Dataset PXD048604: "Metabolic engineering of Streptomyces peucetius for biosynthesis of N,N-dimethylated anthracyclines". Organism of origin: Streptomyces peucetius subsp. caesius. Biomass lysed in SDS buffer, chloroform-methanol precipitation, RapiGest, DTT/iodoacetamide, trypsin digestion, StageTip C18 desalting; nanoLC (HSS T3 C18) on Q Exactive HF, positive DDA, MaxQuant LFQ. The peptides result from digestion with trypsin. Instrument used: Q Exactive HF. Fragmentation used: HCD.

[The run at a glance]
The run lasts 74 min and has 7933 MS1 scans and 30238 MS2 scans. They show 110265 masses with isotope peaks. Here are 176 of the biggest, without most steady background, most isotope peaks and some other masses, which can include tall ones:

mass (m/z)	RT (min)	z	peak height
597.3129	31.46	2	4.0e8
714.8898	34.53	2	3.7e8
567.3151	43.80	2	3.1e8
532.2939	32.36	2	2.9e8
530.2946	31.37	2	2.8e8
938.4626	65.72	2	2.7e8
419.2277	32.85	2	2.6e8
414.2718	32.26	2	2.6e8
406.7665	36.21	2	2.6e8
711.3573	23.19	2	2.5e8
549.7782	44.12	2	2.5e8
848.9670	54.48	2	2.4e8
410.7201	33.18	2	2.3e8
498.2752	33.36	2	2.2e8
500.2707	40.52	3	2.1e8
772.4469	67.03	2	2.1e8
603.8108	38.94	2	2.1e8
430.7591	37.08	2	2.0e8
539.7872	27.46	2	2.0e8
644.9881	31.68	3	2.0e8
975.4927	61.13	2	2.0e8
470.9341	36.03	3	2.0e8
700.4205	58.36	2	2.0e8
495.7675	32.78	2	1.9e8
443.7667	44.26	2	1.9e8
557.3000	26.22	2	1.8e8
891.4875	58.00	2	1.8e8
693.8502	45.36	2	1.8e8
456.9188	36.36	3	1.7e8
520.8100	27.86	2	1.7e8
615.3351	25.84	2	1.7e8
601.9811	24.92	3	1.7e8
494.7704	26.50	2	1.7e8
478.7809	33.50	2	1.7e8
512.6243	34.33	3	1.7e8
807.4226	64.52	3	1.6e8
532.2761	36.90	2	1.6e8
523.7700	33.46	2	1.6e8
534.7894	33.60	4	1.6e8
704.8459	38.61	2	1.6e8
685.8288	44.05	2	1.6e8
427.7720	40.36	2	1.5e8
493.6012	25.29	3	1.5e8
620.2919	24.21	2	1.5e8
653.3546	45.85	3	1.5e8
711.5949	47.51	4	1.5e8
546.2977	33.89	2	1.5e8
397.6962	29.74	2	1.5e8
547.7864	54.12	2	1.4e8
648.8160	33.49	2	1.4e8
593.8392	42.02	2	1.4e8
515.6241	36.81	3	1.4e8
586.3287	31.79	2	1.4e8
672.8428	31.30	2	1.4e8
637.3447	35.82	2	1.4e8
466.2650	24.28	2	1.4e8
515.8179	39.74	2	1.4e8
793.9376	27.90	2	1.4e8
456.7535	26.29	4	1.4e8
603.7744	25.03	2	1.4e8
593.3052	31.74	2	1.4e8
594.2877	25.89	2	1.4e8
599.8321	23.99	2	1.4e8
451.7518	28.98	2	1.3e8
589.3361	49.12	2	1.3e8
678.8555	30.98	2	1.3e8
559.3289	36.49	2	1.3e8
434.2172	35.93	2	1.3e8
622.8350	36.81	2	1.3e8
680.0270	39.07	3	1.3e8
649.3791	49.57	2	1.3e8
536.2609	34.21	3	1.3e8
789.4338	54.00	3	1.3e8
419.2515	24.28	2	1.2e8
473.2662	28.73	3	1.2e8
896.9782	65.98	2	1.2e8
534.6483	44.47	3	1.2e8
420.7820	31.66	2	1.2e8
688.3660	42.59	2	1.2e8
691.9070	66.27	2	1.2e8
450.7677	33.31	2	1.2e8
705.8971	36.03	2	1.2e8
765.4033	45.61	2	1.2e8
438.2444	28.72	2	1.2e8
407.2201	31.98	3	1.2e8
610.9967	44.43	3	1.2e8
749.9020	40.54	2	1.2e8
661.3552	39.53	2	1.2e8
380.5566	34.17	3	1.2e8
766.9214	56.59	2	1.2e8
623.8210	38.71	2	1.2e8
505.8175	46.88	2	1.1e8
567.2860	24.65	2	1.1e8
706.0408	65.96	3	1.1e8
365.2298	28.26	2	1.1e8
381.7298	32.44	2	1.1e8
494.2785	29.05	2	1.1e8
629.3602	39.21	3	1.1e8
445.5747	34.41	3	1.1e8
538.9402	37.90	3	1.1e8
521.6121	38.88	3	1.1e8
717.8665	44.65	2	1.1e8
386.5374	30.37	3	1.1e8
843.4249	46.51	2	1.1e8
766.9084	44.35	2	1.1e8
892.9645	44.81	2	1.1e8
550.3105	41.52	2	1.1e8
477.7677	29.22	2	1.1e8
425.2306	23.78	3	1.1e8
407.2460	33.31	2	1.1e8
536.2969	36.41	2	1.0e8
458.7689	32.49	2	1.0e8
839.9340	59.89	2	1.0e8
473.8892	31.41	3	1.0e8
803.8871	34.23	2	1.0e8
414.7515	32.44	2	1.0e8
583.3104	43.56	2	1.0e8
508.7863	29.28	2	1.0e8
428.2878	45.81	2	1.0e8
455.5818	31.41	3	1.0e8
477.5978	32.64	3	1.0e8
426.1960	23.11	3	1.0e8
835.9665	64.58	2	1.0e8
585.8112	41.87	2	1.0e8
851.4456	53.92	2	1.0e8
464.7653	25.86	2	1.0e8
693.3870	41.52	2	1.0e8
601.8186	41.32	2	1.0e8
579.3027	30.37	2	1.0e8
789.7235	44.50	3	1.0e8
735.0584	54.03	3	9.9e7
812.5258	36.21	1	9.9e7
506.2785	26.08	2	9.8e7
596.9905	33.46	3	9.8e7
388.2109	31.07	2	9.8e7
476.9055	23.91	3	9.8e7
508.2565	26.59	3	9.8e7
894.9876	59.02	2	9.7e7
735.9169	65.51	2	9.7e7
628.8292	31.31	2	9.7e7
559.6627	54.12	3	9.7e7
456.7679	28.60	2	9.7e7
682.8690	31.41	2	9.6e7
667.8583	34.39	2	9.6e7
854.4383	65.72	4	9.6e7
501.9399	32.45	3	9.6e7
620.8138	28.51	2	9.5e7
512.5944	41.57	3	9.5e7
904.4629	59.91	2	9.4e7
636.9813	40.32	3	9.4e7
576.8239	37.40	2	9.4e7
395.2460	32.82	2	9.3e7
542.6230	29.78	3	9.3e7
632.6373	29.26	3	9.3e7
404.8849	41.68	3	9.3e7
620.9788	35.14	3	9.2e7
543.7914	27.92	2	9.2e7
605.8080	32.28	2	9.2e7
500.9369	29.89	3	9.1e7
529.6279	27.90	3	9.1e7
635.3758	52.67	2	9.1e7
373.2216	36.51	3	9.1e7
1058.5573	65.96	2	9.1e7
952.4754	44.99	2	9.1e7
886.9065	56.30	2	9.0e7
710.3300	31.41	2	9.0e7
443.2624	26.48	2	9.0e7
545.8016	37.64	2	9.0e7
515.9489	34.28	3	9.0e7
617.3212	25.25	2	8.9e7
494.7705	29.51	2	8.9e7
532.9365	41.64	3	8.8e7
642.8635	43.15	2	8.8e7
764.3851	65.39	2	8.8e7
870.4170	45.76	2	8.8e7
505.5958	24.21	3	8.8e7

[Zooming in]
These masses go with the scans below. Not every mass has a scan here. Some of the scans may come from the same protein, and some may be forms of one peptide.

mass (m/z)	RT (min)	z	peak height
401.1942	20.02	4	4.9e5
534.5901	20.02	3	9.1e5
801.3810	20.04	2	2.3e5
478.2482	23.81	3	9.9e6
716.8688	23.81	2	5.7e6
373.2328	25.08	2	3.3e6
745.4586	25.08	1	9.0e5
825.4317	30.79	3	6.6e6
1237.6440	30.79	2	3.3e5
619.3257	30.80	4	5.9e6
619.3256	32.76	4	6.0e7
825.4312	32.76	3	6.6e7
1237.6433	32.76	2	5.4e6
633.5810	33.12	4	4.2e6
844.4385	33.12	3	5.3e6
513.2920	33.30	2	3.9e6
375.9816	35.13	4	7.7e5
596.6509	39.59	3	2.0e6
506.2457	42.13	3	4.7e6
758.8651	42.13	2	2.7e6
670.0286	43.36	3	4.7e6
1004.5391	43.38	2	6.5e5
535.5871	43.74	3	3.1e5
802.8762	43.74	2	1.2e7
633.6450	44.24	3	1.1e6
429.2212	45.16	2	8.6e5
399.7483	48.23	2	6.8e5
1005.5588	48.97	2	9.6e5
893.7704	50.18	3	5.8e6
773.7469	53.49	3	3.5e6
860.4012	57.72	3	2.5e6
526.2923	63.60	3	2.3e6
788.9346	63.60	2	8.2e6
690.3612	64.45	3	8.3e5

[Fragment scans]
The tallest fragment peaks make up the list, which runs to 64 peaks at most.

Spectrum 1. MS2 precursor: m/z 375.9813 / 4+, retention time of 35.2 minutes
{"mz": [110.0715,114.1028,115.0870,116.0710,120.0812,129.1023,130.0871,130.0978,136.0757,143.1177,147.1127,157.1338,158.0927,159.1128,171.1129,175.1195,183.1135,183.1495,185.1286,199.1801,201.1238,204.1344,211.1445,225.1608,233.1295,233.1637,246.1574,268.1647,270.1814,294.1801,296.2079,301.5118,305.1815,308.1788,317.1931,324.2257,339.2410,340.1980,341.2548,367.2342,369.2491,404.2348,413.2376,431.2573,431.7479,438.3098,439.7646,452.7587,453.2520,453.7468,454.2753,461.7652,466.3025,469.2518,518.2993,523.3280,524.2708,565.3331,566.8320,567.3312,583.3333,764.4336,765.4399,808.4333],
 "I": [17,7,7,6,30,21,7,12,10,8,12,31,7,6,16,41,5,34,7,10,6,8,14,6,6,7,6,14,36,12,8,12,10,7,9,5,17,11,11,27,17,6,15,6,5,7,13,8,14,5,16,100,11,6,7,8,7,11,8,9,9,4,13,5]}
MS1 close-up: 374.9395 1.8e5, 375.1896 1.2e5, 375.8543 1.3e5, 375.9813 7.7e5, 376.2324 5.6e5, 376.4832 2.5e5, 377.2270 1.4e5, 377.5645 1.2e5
Marked peaks: none made
Match: no reliable match

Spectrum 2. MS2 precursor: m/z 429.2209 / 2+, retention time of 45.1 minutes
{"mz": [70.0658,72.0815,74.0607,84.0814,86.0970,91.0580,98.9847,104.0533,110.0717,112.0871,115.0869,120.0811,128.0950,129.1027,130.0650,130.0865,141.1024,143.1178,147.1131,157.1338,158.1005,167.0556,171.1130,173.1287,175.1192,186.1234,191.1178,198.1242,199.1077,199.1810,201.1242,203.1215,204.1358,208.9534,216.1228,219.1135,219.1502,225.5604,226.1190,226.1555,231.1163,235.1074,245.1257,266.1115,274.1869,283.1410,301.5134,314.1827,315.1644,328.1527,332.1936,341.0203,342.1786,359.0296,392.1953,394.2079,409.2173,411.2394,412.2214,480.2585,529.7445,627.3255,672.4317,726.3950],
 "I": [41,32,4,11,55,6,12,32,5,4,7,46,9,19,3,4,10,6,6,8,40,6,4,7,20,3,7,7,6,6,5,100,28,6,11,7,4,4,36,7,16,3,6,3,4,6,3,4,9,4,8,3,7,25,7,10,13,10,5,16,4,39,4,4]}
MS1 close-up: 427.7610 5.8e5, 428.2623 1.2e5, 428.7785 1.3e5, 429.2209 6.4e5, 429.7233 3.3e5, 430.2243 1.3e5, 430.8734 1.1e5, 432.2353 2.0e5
Marked peaks:
- 175.12: y1
- 409.22: y3
- 480.26: y4
- 627.33: y5
- 726.40: y6
- 231.12: b2
- 245.13: y2-NH3
- 392.20: y3-NH3
- 203.12: a2
- 72.08: immonium V
- 104.05: immonium M
- 112.09: immonium R-NH3
- 120.08: immonium F
Match: MVFAFSR
Assignment confidence: 99%
Source protein: Amino acid permease (OGH68_33240, A0ABY6IG14)

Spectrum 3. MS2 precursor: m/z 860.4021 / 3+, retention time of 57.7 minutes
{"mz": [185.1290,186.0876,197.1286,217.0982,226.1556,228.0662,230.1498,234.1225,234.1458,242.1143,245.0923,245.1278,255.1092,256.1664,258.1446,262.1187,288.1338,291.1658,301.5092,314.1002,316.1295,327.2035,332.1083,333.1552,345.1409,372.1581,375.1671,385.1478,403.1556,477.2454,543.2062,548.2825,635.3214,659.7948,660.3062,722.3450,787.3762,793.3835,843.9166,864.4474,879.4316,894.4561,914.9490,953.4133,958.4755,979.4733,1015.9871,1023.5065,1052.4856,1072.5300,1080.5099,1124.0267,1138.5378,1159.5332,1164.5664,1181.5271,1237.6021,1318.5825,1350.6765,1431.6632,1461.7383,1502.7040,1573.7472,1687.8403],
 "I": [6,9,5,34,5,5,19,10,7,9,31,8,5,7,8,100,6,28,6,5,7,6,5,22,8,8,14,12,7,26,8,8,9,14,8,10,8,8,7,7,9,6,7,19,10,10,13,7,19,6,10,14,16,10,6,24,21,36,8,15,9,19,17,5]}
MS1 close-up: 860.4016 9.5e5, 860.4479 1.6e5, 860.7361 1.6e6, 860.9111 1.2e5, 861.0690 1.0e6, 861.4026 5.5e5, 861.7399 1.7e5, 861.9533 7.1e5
Marked peaks:
- 234.15: y2
- 291.17: y3
- 477.25: y4
- 548.28: y5
- 635.32: y6
- 722.35: y7
- 793.38: y8
- 953.41: y9
- 1052.49: y10
- 1181.53: y11
- 1318.58: y12
- 659.79: y12 2+
- 1431.66: y13
- 1502.70: y14
- 1573.75: y15
- 787.38: y15 2+
- 843.92: y16 2+
- 879.43: y17 2+
- 914.95: y18 2+
- 958.48: y19 2+
- 1015.99: y20 2+
- 1080.51: y21 2+
- 1124.03: y22 2+
- 1159.53: y23 2+
- 262.12: b2
- 333.16: b3
- 245.09: b2-NH3
- 316.13: b3-NH3
- 403.16: b4-NH3
- 234.12: a2
- 185.13: internal AL
- 186.09: internal NA
- 256.17: internal AAL
- 314.10: internal SED-H2O
- 327.20: internal AALA
- 332.11: internal SED
- 345.14: internal DSAA
Match: FNASEDSAALAALHEVC(+57.02)ASSAWGSK
Assignment confidence: 99%
Source protein: 2-oxo-4-hydroxy-4-carboxy-5-ureidoimidazoline decarboxylase (uraD, A0ABY6IHA4)

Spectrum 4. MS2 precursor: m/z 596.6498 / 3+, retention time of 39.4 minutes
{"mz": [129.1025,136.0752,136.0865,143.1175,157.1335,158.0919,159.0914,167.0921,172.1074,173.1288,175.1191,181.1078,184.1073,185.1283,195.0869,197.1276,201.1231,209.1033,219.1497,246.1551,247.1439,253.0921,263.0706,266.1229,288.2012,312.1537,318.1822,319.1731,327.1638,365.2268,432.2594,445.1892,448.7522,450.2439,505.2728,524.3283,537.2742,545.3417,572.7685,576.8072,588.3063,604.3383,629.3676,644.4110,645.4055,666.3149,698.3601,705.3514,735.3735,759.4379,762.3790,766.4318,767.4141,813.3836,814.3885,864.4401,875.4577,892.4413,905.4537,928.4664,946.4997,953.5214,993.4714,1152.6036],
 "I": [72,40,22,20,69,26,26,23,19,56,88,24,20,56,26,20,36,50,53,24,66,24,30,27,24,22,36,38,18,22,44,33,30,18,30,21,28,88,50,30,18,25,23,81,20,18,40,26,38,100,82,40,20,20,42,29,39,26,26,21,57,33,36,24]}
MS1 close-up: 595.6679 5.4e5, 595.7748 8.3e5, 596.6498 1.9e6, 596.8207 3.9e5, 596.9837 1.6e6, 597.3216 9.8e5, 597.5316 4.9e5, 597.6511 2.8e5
Marked peaks:
- 175.12: y1
- 319.17: y3
- 432.26: y4
- 545.34: y5
- 644.41: y6
- 759.44: y7
- 448.75: y8 2+
- 953.52: y9
- 1152.60: y12
- 576.81: y12 2+
- 698.36: y14 2+
- 185.13: b2
- 450.24: b5
- 892.44: b10
- 572.77: b12 2+
- 158.09: y1-NH3
- 157.13: a2
- 266.12: internal AHG
- 159.09: immonium W
Match: ALAHGWGAAGHDVLLGSR
Assignment confidence: 99%

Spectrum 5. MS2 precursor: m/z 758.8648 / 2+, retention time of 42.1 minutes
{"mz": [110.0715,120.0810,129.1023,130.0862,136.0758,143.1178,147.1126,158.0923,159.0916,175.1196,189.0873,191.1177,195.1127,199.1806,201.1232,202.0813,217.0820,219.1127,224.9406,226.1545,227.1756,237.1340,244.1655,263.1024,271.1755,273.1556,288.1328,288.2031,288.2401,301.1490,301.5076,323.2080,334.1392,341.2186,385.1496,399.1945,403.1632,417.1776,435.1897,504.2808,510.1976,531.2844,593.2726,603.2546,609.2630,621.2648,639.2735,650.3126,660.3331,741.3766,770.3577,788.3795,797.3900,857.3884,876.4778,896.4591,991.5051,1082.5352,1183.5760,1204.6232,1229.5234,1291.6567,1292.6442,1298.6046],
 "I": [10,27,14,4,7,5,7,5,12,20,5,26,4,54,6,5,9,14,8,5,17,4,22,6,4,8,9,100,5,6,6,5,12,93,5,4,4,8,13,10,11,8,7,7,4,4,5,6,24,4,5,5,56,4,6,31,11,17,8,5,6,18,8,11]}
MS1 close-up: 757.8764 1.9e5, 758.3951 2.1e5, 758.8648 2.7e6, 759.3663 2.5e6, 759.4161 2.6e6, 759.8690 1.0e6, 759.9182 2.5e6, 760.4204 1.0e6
Marked peaks:
- 175.12: y1
- 288.20: y2
- 531.28: y4
- 660.33: y5
- 797.39: y6
- 399.19: y6 2+
- 896.46: y7
- 1082.54: y8
- 1183.58: y9
- 1298.60: y10
- 219.11: b2
- 334.14: b3
- 435.19: b4
- 621.26: b5
- 857.39: b7
- 1229.52: b10
- 158.09: y1-NH3
- 271.18: y2-NH3
- 417.18: b4-H2O
- 603.25: b5-H2O
- 191.12: a2
- 593.27: a5
- 189.09: internal DT-CO
- 217.08: internal DT
- 237.13: internal VH
- 263.10: internal FD
- 288.13: internal TW
- 385.15: internal DTW-H2O
- 403.16: internal DTW
- 510.20: internal HEQD
- 110.07: immonium H
- 120.08: immonium F
- 159.09: immonium W
Match: AFDTWVHEQDLR
Assignment confidence: 99%
Source protein: Maleylpyruvate isomerase family mycothiol-dependent enzyme (OGH68_19010, A0ABY6I8P4)
Another precursor seems to contribute: ILSGGVDSTALYPPK (2+), giving y1 147.11, b2 227.18, y2 244.17, y3 341.22, y4 504.28, y8 876.48, y9 991.51, y12 1204.62, y13 1291.66

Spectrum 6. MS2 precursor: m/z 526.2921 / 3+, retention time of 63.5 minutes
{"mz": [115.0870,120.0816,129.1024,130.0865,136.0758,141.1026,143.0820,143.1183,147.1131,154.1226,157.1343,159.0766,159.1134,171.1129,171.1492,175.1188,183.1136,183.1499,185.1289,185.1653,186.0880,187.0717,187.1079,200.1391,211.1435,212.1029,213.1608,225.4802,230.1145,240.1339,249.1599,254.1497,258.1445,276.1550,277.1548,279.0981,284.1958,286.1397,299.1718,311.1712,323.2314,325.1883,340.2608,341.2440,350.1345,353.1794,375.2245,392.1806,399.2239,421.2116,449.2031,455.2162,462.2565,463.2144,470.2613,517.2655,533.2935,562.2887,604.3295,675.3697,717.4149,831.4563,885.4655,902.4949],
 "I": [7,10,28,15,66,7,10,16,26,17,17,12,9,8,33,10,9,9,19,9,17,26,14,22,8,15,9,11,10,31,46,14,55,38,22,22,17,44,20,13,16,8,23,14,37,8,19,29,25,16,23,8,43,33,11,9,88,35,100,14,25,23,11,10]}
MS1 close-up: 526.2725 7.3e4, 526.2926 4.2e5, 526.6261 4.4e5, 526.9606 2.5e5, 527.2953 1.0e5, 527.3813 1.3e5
Marked peaks:
- 147.11: y1
- 276.16: y2
- 375.22: y3
- 462.26: y4
- 533.29: y5
- 604.33: y6
- 717.41: y7
- 831.46: y8
- 902.49: y9
- 277.15: b2
- 392.18: b3
- 463.21: b4
- 562.29: b5
- 675.37: b6
- 129.10: y1-H2O
- 130.09: y1-NH3
- 258.14: y2-H2O
- 885.47: y9-NH3
- 249.16: a2
- 115.09: internal AA-CO
- 143.08: internal AA
- 143.12: internal AV-CO
- 157.13: internal LA-CO
- 159.08: internal AS
- 159.11: internal SV-CO
- 171.11: internal AV
- 185.13: internal LA
- 185.17: internal VL-CO
- 186.09: internal AN
- 187.07: internal DA
- 187.11: internal SV
- 212.10: internal AAS-H2O
- 213.16: internal VL
- 230.11: internal AAS
- 279.10: internal YD
- 284.20: internal AVL
- 286.14: internal DAV
- 299.17: internal LAN
- 350.13: internal YDA
- 399.22: internal DAVL
- 449.20: internal YDAV
- 136.08: immonium Y
Match: IYDAVLANLAASVEK
Assignment confidence: 99%

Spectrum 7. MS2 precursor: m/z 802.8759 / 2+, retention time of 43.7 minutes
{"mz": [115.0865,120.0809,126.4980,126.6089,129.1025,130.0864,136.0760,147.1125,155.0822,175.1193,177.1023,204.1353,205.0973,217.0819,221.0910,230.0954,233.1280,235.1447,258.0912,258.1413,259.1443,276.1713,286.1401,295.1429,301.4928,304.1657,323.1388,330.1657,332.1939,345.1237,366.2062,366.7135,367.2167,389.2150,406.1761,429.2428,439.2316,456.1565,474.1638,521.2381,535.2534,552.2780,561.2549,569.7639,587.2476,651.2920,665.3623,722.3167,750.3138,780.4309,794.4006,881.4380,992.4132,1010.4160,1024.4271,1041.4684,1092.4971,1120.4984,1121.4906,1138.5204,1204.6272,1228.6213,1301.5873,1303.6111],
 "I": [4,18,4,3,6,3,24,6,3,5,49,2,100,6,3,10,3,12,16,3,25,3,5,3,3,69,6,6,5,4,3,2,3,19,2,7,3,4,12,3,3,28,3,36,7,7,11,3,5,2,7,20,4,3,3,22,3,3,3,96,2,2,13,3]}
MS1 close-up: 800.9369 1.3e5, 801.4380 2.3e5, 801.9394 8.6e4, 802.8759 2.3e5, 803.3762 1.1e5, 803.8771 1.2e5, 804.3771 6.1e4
Marked peaks:
- 147.11: y1
- 332.19: y3
- 389.22: y4
- 552.28: y5
- 665.36: y6
- 794.40: y7
- 881.44: y8
- 1041.47: y9
- 521.24: y9 2+
- 1138.52: y10
- 569.76: y10 2+
- 1301.59: y11
- 651.29: y11 2+
- 205.10: b2
- 304.17: b3
- 129.10: y1-H2O
- 130.09: y1-NH3
- 535.25: y5-NH3
- 1121.49: y10-NH3
- 561.25: y10-NH3 2+
- 177.10: a2
- 276.17: a3
- 217.08: internal SE
- 221.09: internal YG
- 230.10: internal PC(+57.02)-CO
- 258.09: internal PC(+57.02)
- 330.17: internal SEI
- 345.12: internal PC(+57.02)S
- 474.16: internal PC(+57.02)SE
- 587.25: internal PC(+57.02)SEI
- 750.31: internal PC(+57.02)SEIY
- 120.08: immonium F
- 136.08: immonium Y
Match: GFVYPC(+57.02)SEIYGGQK
Assignment confidence: 99%

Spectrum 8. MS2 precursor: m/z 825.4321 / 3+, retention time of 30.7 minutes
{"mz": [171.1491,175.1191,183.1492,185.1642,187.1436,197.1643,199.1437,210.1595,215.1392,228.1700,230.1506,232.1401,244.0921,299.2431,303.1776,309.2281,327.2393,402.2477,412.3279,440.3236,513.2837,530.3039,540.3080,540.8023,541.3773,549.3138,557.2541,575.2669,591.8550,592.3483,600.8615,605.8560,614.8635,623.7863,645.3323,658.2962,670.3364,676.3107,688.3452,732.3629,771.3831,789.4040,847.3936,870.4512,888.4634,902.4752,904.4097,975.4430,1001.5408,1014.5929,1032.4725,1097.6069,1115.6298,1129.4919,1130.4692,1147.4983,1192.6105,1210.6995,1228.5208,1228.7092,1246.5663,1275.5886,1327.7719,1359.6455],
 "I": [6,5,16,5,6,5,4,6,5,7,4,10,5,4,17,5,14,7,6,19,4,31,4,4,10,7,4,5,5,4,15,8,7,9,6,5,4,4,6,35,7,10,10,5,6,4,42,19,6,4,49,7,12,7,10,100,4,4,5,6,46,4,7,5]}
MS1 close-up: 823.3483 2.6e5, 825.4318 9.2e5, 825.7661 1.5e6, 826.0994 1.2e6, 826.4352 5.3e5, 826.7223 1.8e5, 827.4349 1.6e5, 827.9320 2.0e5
Marked peaks:
- 175.12: y1
- 232.14: y2
- 303.18: y3
- 402.25: y4
- 530.30: y5
- 645.33: y6
- 732.36: y7
- 847.39: y8
- 904.41: y9
- 975.44: y10
- 1032.47: y11
- 1147.50: y12
- 1246.57: y13
- 623.79: y13 2+
- 1359.65: y14
- 228.17: b2
- 327.24: b3
- 440.32: b4
- 541.38: b5
- 1014.59: b9
- 1115.63: b10
- 1228.71: b11
- 614.86: b11 2+
- 1327.77: b12
- 513.28: y5-NH3
- 1129.49: y12-H2O
- 1130.47: y12-NH3
- 210.16: b2-H2O
- 309.23: b3-H2O
- 549.31: b10-H2O 2+
- 1210.70: b11-H2O
- 605.86: b11-H2O 2+
- 299.24: a3
- 412.33: a4
- 171.15: internal VV-CO
- 187.14: internal IT-CO
- 199.14: internal VV
- 215.14: internal IT
- 230.15: internal TK
- 244.09: internal DQ
Match: KVVITKDETTIVDGAGDSDQVAGR
Assignment confidence: 99%

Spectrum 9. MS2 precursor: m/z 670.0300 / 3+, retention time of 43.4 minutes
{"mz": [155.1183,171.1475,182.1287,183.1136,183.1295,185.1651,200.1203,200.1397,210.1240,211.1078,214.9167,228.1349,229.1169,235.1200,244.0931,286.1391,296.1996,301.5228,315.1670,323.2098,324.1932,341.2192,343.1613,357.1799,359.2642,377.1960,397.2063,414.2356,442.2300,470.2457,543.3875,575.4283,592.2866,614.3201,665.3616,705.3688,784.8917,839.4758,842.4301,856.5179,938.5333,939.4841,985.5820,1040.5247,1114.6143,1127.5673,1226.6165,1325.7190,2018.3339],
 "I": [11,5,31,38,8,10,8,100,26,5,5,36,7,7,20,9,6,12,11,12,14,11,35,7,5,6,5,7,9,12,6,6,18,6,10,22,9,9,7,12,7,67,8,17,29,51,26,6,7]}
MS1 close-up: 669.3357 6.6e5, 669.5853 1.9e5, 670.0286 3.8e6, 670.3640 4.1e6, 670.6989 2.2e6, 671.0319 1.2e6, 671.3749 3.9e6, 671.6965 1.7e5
Marked peaks:
- 377.20: y3
- 592.29: y5
- 705.37: y6
- 842.43: y7
- 939.48: y8
- 470.25: y8 2+
- 1040.52: y9
- 1127.57: y10
- 1226.62: y11
- 1325.72: y12
- 784.89: y15 2+
- 228.13: b2
- 341.22: b3
- 210.12: b2-H2O
- 211.11: b2-NH3
- 323.21: b3-H2O
- 324.19: b3-NH3
- 665.36: b7-H2O
- 200.14: a2
- 229.12: internal EV
- 235.12: internal PH
- 244.09: internal GGE
- 286.14: internal GEV
- 343.16: internal VGGE
Match: QVIVGGEVVSTPHLSQAMR
Assignment confidence: 99%

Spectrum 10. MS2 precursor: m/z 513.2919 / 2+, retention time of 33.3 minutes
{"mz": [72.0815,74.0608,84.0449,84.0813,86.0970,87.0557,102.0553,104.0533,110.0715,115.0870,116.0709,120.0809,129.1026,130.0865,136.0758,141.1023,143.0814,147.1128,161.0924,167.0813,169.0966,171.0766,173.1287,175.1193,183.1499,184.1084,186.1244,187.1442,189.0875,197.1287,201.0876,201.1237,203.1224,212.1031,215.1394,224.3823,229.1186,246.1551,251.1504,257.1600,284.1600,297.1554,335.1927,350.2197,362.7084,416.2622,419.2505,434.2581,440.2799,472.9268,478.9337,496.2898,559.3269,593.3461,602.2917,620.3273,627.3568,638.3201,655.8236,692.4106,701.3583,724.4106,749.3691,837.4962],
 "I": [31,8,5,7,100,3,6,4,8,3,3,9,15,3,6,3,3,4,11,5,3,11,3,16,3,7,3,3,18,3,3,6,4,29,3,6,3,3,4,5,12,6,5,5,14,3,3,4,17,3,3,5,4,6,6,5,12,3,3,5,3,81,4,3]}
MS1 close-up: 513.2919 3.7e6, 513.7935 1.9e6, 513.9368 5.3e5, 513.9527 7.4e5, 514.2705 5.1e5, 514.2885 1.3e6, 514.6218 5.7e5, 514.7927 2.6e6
Marked peaks:
- 175.12: y1
- 246.16: y2
- 416.26: y4
- 257.16: y5 2+
- 627.36: y6
- 724.41: y7
- 362.71: y7 2+
- 837.50: y8
- 419.25: y8 2+
- 189.09: b2
- 496.29: y5-NH3
- 171.08: b2-H2O
- 284.16: b3-H2O
- 74.06: a1
- 161.09: a2
- 173.13: internal SL-CO
- 184.11: internal PN-CO
- 201.12: internal SL
- 212.10: internal PN
- 86.10: immonium L/I
- 87.06: immonium N
Match: TSLPNPGLAR
Assignment confidence: 99%
Source protein: 2-oxo-4-hydroxy-4-carboxy-5-ureidoimidazoline decarboxylase (uraD, A0ABY6IHA4)

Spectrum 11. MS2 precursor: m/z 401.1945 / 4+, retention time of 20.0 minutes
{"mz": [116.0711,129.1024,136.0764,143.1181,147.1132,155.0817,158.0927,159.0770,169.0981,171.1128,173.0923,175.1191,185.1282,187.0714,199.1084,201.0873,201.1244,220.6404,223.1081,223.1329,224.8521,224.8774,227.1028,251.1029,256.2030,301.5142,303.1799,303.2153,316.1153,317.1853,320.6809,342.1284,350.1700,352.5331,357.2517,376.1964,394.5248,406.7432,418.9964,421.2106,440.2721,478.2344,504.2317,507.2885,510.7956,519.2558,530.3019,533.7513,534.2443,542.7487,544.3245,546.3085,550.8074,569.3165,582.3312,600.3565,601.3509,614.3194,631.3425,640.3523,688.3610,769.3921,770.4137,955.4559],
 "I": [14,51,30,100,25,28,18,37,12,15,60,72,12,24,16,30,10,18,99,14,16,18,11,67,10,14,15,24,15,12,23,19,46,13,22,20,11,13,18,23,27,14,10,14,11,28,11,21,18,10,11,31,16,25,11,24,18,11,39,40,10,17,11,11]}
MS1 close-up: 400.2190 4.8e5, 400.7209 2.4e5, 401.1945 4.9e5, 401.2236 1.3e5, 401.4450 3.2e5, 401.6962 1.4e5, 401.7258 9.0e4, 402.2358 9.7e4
Marked peaks:
- 175.12: y1
- 303.22: y2
- 440.27: y3
- 220.64: y3 2+
- 569.32: y4
- 640.35: y5
- 320.68: y5 2+
- 769.39: y6
- 955.46: y8
- 478.23: y8 2+
- 542.75: y9 2+
- 394.52: y10 3+
- 251.10: b2
- 350.17: b3
- 421.21: b4
- 158.09: y1-NH3
- 376.20: y6-H2O 2+
- 533.75: y9-H2O 2+
- 534.24: y9-NH3 2+
- 223.11: a2
- 143.12: internal VA-CO
- 159.08: internal DA-CO
- 169.10: internal AP
- 171.11: internal VA
- 173.09: internal AE-CO
- 187.07: internal DA
- 199.11: internal PE-CO
- 201.09: internal AE
- 227.10: internal PE
- 316.12: internal EDA
- 342.13: internal PED
- 136.08: immonium Y
Match: SYVAPEDAEAEHKR
Assignment confidence: 99%

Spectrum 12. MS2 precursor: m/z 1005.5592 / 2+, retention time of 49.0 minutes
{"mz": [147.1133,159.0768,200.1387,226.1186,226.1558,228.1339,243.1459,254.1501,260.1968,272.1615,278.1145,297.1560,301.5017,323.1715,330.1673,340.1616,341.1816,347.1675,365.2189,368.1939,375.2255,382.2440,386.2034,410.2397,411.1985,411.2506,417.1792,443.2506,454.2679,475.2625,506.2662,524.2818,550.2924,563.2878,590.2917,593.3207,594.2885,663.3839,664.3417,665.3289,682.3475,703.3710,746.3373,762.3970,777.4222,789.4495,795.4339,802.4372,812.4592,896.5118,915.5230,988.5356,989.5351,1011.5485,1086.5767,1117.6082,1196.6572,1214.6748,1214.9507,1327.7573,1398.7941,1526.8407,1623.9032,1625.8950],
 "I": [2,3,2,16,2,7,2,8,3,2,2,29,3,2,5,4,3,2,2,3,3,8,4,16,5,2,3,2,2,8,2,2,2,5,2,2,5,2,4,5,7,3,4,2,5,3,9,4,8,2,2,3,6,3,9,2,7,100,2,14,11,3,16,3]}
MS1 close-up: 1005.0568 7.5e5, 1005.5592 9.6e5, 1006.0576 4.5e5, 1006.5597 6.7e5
Marked peaks: none made
Match: not identified

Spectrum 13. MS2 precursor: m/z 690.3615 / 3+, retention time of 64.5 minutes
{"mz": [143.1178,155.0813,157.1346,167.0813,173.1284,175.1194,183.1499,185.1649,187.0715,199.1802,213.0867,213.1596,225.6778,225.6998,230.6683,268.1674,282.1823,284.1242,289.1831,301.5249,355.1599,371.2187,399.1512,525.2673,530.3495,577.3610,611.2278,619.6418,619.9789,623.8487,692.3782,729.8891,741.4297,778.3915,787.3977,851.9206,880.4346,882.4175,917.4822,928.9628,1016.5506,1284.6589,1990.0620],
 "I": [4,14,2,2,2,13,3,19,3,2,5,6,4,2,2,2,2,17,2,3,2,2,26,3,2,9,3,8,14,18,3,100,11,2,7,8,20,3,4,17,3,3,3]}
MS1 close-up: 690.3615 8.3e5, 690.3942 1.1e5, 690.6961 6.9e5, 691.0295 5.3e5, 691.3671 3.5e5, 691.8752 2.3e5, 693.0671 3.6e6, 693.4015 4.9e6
Marked peaks:
- 175.12: y1
- 577.36: y4
- 289.18: y4 2+
- 692.38: y5
- 623.85: y11 2+
- 729.89: y13 2+
- 787.40: y14 2+
- 851.92: y15 2+
- 880.43: y16 2+
- 928.96: y17 2+
- 619.64: y17 3+
- 213.16: b2
- 917.48: y7-NH3
- 1016.55: y8-NH3
- 778.39: y14-H2O 2+
- 185.16: a2
- 155.08: internal PG
- 187.07: internal GE
- 213.09: internal DP
- 268.17: internal LPG
- 284.12: internal PGE
- 355.16: internal PDAA
- 399.15: internal PGED
- 525.27: internal PDAAAV
- 611.23: internal PGEDPD
- 619.98: y17 3+ isotope
Match: VLPGEDPDAAAVLEDVFRR
Assignment confidence: 99%

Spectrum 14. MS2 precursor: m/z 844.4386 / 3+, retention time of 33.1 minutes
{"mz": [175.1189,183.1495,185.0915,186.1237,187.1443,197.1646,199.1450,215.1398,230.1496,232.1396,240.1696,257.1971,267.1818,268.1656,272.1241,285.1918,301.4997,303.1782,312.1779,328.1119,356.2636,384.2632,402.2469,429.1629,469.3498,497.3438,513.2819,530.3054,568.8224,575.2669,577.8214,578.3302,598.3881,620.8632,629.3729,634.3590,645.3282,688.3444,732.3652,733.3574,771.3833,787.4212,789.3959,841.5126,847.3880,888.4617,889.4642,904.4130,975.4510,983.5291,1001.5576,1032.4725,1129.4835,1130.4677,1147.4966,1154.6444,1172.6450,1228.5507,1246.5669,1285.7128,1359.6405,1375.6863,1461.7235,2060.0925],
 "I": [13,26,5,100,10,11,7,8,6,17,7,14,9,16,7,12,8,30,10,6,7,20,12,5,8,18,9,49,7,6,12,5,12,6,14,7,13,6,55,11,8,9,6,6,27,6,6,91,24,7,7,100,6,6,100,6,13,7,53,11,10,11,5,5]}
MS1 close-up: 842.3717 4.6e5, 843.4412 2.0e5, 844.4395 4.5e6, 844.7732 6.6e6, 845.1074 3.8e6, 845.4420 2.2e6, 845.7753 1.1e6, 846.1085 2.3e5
Compared with scan 8, this peptide measures about 57.02 Da heavier. Shared peaks include that scan's y7, y8, y9, y10, y11, y12, y13 and y14. Shifted by that mass: scan 8's b2 to 285.19, b3 to 384.26, b4 to 497.34, b5 to 598.39, b10 to 1172.65.
Marked peaks:
- 175.12: y1
- 232.14: y2
- 303.18: y3
- 402.25: y4
- 530.31: y5
- 645.33: y6
- 732.37: y7
- 847.39: y8
- 904.41: y9
- 975.45: y10
- 1032.47: y11
- 1147.50: y12
- 1246.57: y13
- 1359.64: y14
- 186.12: b1
- 285.19: b2
- 384.26: b3
- 497.34: b4
- 598.39: b5
- 841.51: b7
- 1172.65: b10
- 513.28: y5-NH3
- 1129.48: y12-H2O
- 1130.47: y12-NH3
- 1228.55: y13-H2O
- 267.18: b2-H2O
- 268.17: b2-NH3
- 240.17: b4-H2O 2+
- 1154.64: b10-H2O
- 577.82: b10-H2O 2+
- 634.36: b11-H2O 2+
- 257.20: a2
- 356.26: a3
- 469.35: a4
- 187.14: internal IT-CO
- 199.15: internal VV
- 215.14: internal IT
- 230.15: internal TK
- 272.12: internal VDG
Match: (+57.02)-KVVITKDETTIVDGAGDSDQVAGR
Assignment confidence: 85%

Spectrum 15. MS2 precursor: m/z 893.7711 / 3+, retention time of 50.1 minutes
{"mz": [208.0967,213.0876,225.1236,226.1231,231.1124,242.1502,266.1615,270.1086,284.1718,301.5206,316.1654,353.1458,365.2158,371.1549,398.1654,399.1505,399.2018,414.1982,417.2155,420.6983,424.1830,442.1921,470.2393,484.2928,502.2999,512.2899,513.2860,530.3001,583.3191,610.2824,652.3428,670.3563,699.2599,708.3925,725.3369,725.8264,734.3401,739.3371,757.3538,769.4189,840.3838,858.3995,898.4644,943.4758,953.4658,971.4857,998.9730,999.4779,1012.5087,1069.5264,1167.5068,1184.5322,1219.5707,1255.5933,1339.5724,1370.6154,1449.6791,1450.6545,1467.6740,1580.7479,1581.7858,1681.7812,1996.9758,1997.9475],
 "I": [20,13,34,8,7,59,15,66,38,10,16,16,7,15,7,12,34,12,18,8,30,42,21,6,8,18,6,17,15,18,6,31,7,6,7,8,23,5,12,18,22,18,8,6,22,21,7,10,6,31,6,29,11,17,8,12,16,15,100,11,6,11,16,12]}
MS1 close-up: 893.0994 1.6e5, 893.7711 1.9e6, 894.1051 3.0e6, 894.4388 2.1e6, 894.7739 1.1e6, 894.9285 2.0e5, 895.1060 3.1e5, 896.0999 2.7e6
Marked peaks:
- 284.17: y2
- 399.20: y3
- 470.24: y4
- 583.32: y5
- 670.36: y6
- 769.42: y7
- 898.46: y8
- 1012.51: y9
- 1069.53: y10
- 1255.59: y12
- 1370.62: y13
- 1467.67: y14
- 734.34: y14 2+
- 1580.75: y15
- 1681.78: y16
- 1996.98: y19
- 998.97: y19 2+
- 1219.57: y24 2+
- 242.15: b2
- 266.16: y2-H2O
- 652.34: y6-H2O
- 1449.68: y14-H2O
- 1450.65: y14-NH3
- 725.34: y14-H2O 2+
- 725.83: y14-NH3 2+
- 225.12: b2-NH3
- 213.09: internal PD
- 270.11: internal PGD
- 316.17: internal PAF
- 371.15: internal PGDT
- 398.17: internal QPGD
- 399.15: internal PDAD
- 417.22: internal PAFT
- 442.19: internal PGDTA
- 530.30: internal PAFTL
- 999.48: y19 2+ isotope
Match: LQPGDTAPAFTLPDADGNEVSLADHK
Assignment confidence: 99%
Source protein: thioredoxin-dependent peroxiredoxin (bcp, A0ABY6I8L9)

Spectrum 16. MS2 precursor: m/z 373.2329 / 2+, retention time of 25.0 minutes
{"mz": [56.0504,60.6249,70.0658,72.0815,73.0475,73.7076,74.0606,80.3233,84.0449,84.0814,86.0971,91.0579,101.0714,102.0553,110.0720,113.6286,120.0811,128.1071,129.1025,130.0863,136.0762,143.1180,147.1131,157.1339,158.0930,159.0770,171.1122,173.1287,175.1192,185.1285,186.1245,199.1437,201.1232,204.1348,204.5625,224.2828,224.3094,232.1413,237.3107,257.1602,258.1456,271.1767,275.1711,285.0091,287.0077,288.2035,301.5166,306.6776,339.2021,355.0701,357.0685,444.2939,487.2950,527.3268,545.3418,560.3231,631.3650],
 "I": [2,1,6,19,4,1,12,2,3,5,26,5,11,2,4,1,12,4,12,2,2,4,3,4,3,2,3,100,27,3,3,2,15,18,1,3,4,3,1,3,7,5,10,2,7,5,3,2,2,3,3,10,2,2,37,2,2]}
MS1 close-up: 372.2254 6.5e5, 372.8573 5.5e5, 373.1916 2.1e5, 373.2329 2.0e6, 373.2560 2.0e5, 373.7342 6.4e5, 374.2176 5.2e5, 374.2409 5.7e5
Marked peaks:
- 175.12: y1
- 288.20: y2
- 444.29: y4
- 545.34: y5
- 201.12: b2
- 158.09: y1-NH3
- 271.18: y2-NH3
- 527.33: y5-H2O
- 74.06: a1
- 173.13: a2
- 159.08: internal TG
- 258.15: internal VTG
- 72.08: immonium V
- 86.10: immonium L/I
Match: TVTGVIR
Assignment confidence: 85%
Source protein: thioredoxin-dependent peroxiredoxin (bcp, A0ABY6I8L9)

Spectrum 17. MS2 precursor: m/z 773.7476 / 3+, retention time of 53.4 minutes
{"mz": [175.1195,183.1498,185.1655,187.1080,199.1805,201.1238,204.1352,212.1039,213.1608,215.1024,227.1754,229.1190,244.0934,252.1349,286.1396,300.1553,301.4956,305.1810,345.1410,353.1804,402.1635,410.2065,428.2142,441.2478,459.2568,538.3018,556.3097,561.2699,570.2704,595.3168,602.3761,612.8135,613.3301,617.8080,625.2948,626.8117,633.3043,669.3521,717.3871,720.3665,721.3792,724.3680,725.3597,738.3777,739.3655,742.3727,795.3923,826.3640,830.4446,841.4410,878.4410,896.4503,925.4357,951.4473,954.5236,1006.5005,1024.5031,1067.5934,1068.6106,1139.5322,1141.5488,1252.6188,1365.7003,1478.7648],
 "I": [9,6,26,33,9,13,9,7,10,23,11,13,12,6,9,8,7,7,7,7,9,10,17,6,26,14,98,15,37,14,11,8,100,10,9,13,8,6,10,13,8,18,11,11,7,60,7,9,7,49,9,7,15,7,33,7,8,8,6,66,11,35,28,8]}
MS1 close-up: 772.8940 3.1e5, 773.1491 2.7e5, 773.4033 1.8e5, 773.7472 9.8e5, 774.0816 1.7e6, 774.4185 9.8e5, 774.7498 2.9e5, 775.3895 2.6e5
Marked peaks: none made
Match: unknown

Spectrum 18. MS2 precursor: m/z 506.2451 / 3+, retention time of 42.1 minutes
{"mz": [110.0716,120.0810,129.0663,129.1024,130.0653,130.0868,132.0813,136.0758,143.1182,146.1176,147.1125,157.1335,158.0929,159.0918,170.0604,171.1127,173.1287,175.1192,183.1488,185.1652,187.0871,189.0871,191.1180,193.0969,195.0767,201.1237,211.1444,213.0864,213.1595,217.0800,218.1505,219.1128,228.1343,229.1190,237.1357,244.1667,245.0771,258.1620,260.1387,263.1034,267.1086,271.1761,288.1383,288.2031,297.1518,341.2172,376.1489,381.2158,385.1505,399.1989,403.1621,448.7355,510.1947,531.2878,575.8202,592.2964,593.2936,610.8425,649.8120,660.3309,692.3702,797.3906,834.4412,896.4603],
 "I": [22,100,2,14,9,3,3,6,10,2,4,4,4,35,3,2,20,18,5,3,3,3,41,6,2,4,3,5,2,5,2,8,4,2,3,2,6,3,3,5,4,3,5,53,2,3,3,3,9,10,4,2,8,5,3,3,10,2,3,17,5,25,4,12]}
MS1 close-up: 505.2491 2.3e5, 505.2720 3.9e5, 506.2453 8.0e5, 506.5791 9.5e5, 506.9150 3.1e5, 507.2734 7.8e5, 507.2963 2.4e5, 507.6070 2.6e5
Same neutral mass as scan 5, in a different charge state and at about the same time. Recurring here: that scan's b2, y1, y2, y4, y5, y6, y6 2+ and y7.
Marked peaks:
- 175.12: y1
- 288.20: y2
- 531.29: y4
- 660.33: y5
- 797.39: y6
- 399.20: y6 2+
- 896.46: y7
- 448.74: y7 2+
- 592.30: y9 2+
- 649.81: y10 2+
- 219.11: b2
- 158.09: y1-NH3
- 271.18: y2-NH3
- 191.12: a2
- 189.09: internal DT-CO
- 201.12: internal DL-CO
- 217.08: internal DT
- 229.12: internal DL
- 237.14: internal VH
- 263.10: internal FD
- 267.11: internal HE
- 385.15: internal DTW-H2O
- 403.16: internal DTW
- 510.19: internal HEQD
- 110.07: immonium H
- 120.08: immonium F
- 159.09: immonium W
Match: AFDTWVHEQDLR
Assignment confidence: 99%
Source protein: Maleylpyruvate isomerase family mycothiol-dependent enzyme (OGH68_19010, A0ABY6I8P4)

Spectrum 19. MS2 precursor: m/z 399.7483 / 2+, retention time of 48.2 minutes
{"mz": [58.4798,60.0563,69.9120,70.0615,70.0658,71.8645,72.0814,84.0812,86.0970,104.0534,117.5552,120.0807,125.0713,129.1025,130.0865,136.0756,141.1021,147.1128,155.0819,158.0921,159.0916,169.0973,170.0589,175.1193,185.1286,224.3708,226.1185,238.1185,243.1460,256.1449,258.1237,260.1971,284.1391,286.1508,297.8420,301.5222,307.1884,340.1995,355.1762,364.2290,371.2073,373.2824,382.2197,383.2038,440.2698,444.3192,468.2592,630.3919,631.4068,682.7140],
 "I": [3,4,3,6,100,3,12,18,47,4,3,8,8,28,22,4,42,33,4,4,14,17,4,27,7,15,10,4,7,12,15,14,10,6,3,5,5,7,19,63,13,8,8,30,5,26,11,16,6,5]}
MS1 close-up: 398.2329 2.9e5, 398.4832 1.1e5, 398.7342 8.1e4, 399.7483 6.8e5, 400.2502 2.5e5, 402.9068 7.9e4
Marked peaks:
- 147.11: y1
- 260.20: y2
- 373.28: y3
- 444.32: y4
- 630.39: y5
- 364.23: y6 2+
- 169.10: b2
- 355.18: b3
- 129.10: y1-H2O
- 130.09: y1-NH3
- 307.19: y5-NH3 2+
- 141.10: a2
- 185.13: internal AL
- 256.14: internal PW-CO
- 258.12: internal WA
- 284.14: internal PW
- 371.21: internal WAL
- 468.26: internal PWAL
- 70.07: immonium P
- 84.08: immonium K-NH3
- 86.10: immonium L/I
- 159.09: immonium W
Match: APWALLK
Assignment confidence: 99%
Source protein: SGNH/GDSL hydrolase family protein (OGH68_14160, A0ABY6IHM2)

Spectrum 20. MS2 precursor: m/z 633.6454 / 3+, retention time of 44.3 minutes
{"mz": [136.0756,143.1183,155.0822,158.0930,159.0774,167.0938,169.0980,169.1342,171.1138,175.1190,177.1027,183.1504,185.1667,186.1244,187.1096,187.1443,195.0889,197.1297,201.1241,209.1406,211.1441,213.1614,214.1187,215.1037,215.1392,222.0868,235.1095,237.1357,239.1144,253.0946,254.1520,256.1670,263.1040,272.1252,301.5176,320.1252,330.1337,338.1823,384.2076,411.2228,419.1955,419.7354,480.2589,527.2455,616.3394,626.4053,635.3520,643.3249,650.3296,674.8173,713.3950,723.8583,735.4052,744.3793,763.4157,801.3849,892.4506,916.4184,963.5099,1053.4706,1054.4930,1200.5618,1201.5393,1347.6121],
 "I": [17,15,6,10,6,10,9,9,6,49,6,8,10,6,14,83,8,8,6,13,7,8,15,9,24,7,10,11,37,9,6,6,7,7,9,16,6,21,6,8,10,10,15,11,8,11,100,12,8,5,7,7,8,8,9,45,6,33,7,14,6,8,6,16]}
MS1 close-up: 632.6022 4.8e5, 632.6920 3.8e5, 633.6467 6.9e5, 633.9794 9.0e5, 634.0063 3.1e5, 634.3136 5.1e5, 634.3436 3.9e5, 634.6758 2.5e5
Marked peaks: none made
Match: unassigned

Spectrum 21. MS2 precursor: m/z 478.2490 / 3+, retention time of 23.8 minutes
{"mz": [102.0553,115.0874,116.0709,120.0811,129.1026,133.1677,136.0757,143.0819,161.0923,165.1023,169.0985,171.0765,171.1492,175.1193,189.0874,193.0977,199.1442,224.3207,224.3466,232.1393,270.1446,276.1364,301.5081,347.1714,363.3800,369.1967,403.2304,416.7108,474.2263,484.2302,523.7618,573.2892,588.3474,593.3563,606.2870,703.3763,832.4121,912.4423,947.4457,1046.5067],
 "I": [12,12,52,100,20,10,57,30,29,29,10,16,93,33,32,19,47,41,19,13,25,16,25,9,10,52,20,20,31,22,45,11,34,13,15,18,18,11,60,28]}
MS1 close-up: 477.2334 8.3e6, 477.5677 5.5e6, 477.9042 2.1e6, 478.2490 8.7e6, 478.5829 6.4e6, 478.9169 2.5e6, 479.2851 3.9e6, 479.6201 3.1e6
Marked peaks:
- 175.12: y1
- 403.23: y3
- 588.35: y5
- 703.38: y6
- 832.41: y7
- 416.71: y7 2+
- 947.45: y8
- 474.23: y8 2+
- 1046.51: y9
- 523.76: y9 2+
- 573.29: y10 2+
- 189.09: b2
- 171.08: b2-H2O
- 270.14: b3-H2O
- 161.09: a2
- 102.06: immonium E
Match: STVVVDEDGKVER
Assignment confidence: 99%
Source protein: thioredoxin-dependent peroxiredoxin (bcp, A0ABY6I8L9)

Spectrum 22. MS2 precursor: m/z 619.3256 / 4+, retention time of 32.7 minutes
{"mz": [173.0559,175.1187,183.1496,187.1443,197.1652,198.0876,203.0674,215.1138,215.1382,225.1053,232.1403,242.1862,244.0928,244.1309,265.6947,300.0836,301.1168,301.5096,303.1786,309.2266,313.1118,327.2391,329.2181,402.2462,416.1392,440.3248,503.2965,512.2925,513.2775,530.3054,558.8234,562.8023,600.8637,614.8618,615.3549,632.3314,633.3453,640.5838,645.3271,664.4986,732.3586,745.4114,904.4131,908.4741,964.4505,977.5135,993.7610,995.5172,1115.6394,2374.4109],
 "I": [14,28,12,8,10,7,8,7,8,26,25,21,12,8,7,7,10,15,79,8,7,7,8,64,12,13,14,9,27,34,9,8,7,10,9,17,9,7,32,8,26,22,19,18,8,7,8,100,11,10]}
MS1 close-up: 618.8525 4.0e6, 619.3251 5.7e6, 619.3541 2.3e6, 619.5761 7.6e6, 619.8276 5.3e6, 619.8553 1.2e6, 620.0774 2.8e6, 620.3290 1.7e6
The same neutral mass as scan 8, in a different charge state, but 2 min later. The peaks in common include that scan's y1, y2, y3, y4, y5, y6, y7 and y9.
Marked peaks:
- 175.12: y1
- 232.14: y2
- 303.18: y3
- 402.25: y4
- 530.31: y5
- 645.33: y6
- 732.36: y7
- 904.41: y9
- 327.24: b3
- 440.32: b4
- 1115.64: b10
- 614.86: b11 2+
- 215.11: y2-NH3
- 513.28: y5-NH3
- 309.23: b3-H2O
- 173.06: internal DG
- 187.14: internal IT-CO
- 203.07: internal DS
- 215.14: internal IT
- 244.09: internal DQ
- 244.13: internal KD
- 301.12: internal DGAG
Match: KVVITKDETTIVDGAGDSDQVAGR
Assignment confidence: 99%

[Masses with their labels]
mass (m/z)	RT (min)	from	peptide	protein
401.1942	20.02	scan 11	SYVAPEDAEAEHKR	-
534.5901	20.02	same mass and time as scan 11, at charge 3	SYVAPEDAEAEHKR	-
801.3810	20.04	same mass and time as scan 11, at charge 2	SYVAPEDAEAEHKR	-
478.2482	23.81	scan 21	STVVVDEDGKVER	bcp
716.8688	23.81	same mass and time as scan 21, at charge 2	STVVVDEDGKVER	bcp
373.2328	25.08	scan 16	TVTGVIR	bcp
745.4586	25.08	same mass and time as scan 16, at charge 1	TVTGVIR	bcp
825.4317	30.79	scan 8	KVVITKDETTIVDGAGDSDQVAGR	-
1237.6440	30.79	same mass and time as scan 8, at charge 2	KVVITKDETTIVDGAGDSDQVAGR	-
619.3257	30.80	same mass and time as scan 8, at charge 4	KVVITKDETTIVDGAGDSDQVAGR	-
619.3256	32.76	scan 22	KVVITKDETTIVDGAGDSDQVAGR	-
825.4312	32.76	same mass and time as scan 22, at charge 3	KVVITKDETTIVDGAGDSDQVAGR	-
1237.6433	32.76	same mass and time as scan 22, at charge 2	KVVITKDETTIVDGAGDSDQVAGR	-
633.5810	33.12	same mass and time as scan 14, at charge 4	(+57.02)-KVVITKDETTIVDGAGDSDQVAGR	-
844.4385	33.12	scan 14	(+57.02)-KVVITKDETTIVDGAGDSDQVAGR	-
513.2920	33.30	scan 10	TSLPNPGLAR	uraD
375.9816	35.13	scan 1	not assigned	-
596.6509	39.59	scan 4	ALAHGWGAAGHDVLLGSR	-
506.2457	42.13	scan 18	AFDTWVHEQDLR	Maleylpyruvate isomerase family mycothiol-dependent enzyme (A0ABY6I8P4)
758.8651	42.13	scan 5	AFDTWVHEQDLR	Maleylpyruvate isomerase family mycothiol-dependent enzyme (A0ABY6I8P4)
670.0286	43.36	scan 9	QVIVGGEVVSTPHLSQAMR	-
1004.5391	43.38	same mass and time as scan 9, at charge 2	QVIVGGEVVSTPHLSQAMR	-
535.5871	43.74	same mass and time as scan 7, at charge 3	GFVYPC(+57.02)SEIYGGQK	-
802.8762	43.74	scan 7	GFVYPC(+57.02)SEIYGGQK	-
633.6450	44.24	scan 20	not assigned	-
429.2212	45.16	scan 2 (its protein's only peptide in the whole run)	MVFAFSR	Amino acid permease (A0ABY6IG14) (rests on one peptide)
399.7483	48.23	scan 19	APWALLK	SGNH/GDSL hydrolase family protein (A0ABY6IHM2)
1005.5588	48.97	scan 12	not assigned	-
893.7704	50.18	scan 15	LQPGDTAPAFTLPDADGNEVSLADHK	bcp
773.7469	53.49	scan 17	not assigned	-
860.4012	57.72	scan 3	FNASEDSAALAALHEVC(+57.02)ASSAWGSK	uraD
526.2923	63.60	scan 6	IYDAVLANLAASVEK	-
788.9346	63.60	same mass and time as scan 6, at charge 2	IYDAVLANLAASVEK	-
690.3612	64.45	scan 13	VLPGEDPDAAAVLEDVFRR	-

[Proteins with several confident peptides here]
- Scans 3 and 10: 2 peptides of 2-oxo-4-hydroxy-4-carboxy-5-ureidoimidazoline decarboxylase (uraD, A0ABY6IHA4). These scans cover residues 2-36 of its 171 residues.
- Scans 15, 16 and 21: 3 peptides of thioredoxin-dependent peroxiredoxin (bcp, A0ABY6I8L9). These scans cover residues 5-30 and 116-135 of its 155 residues.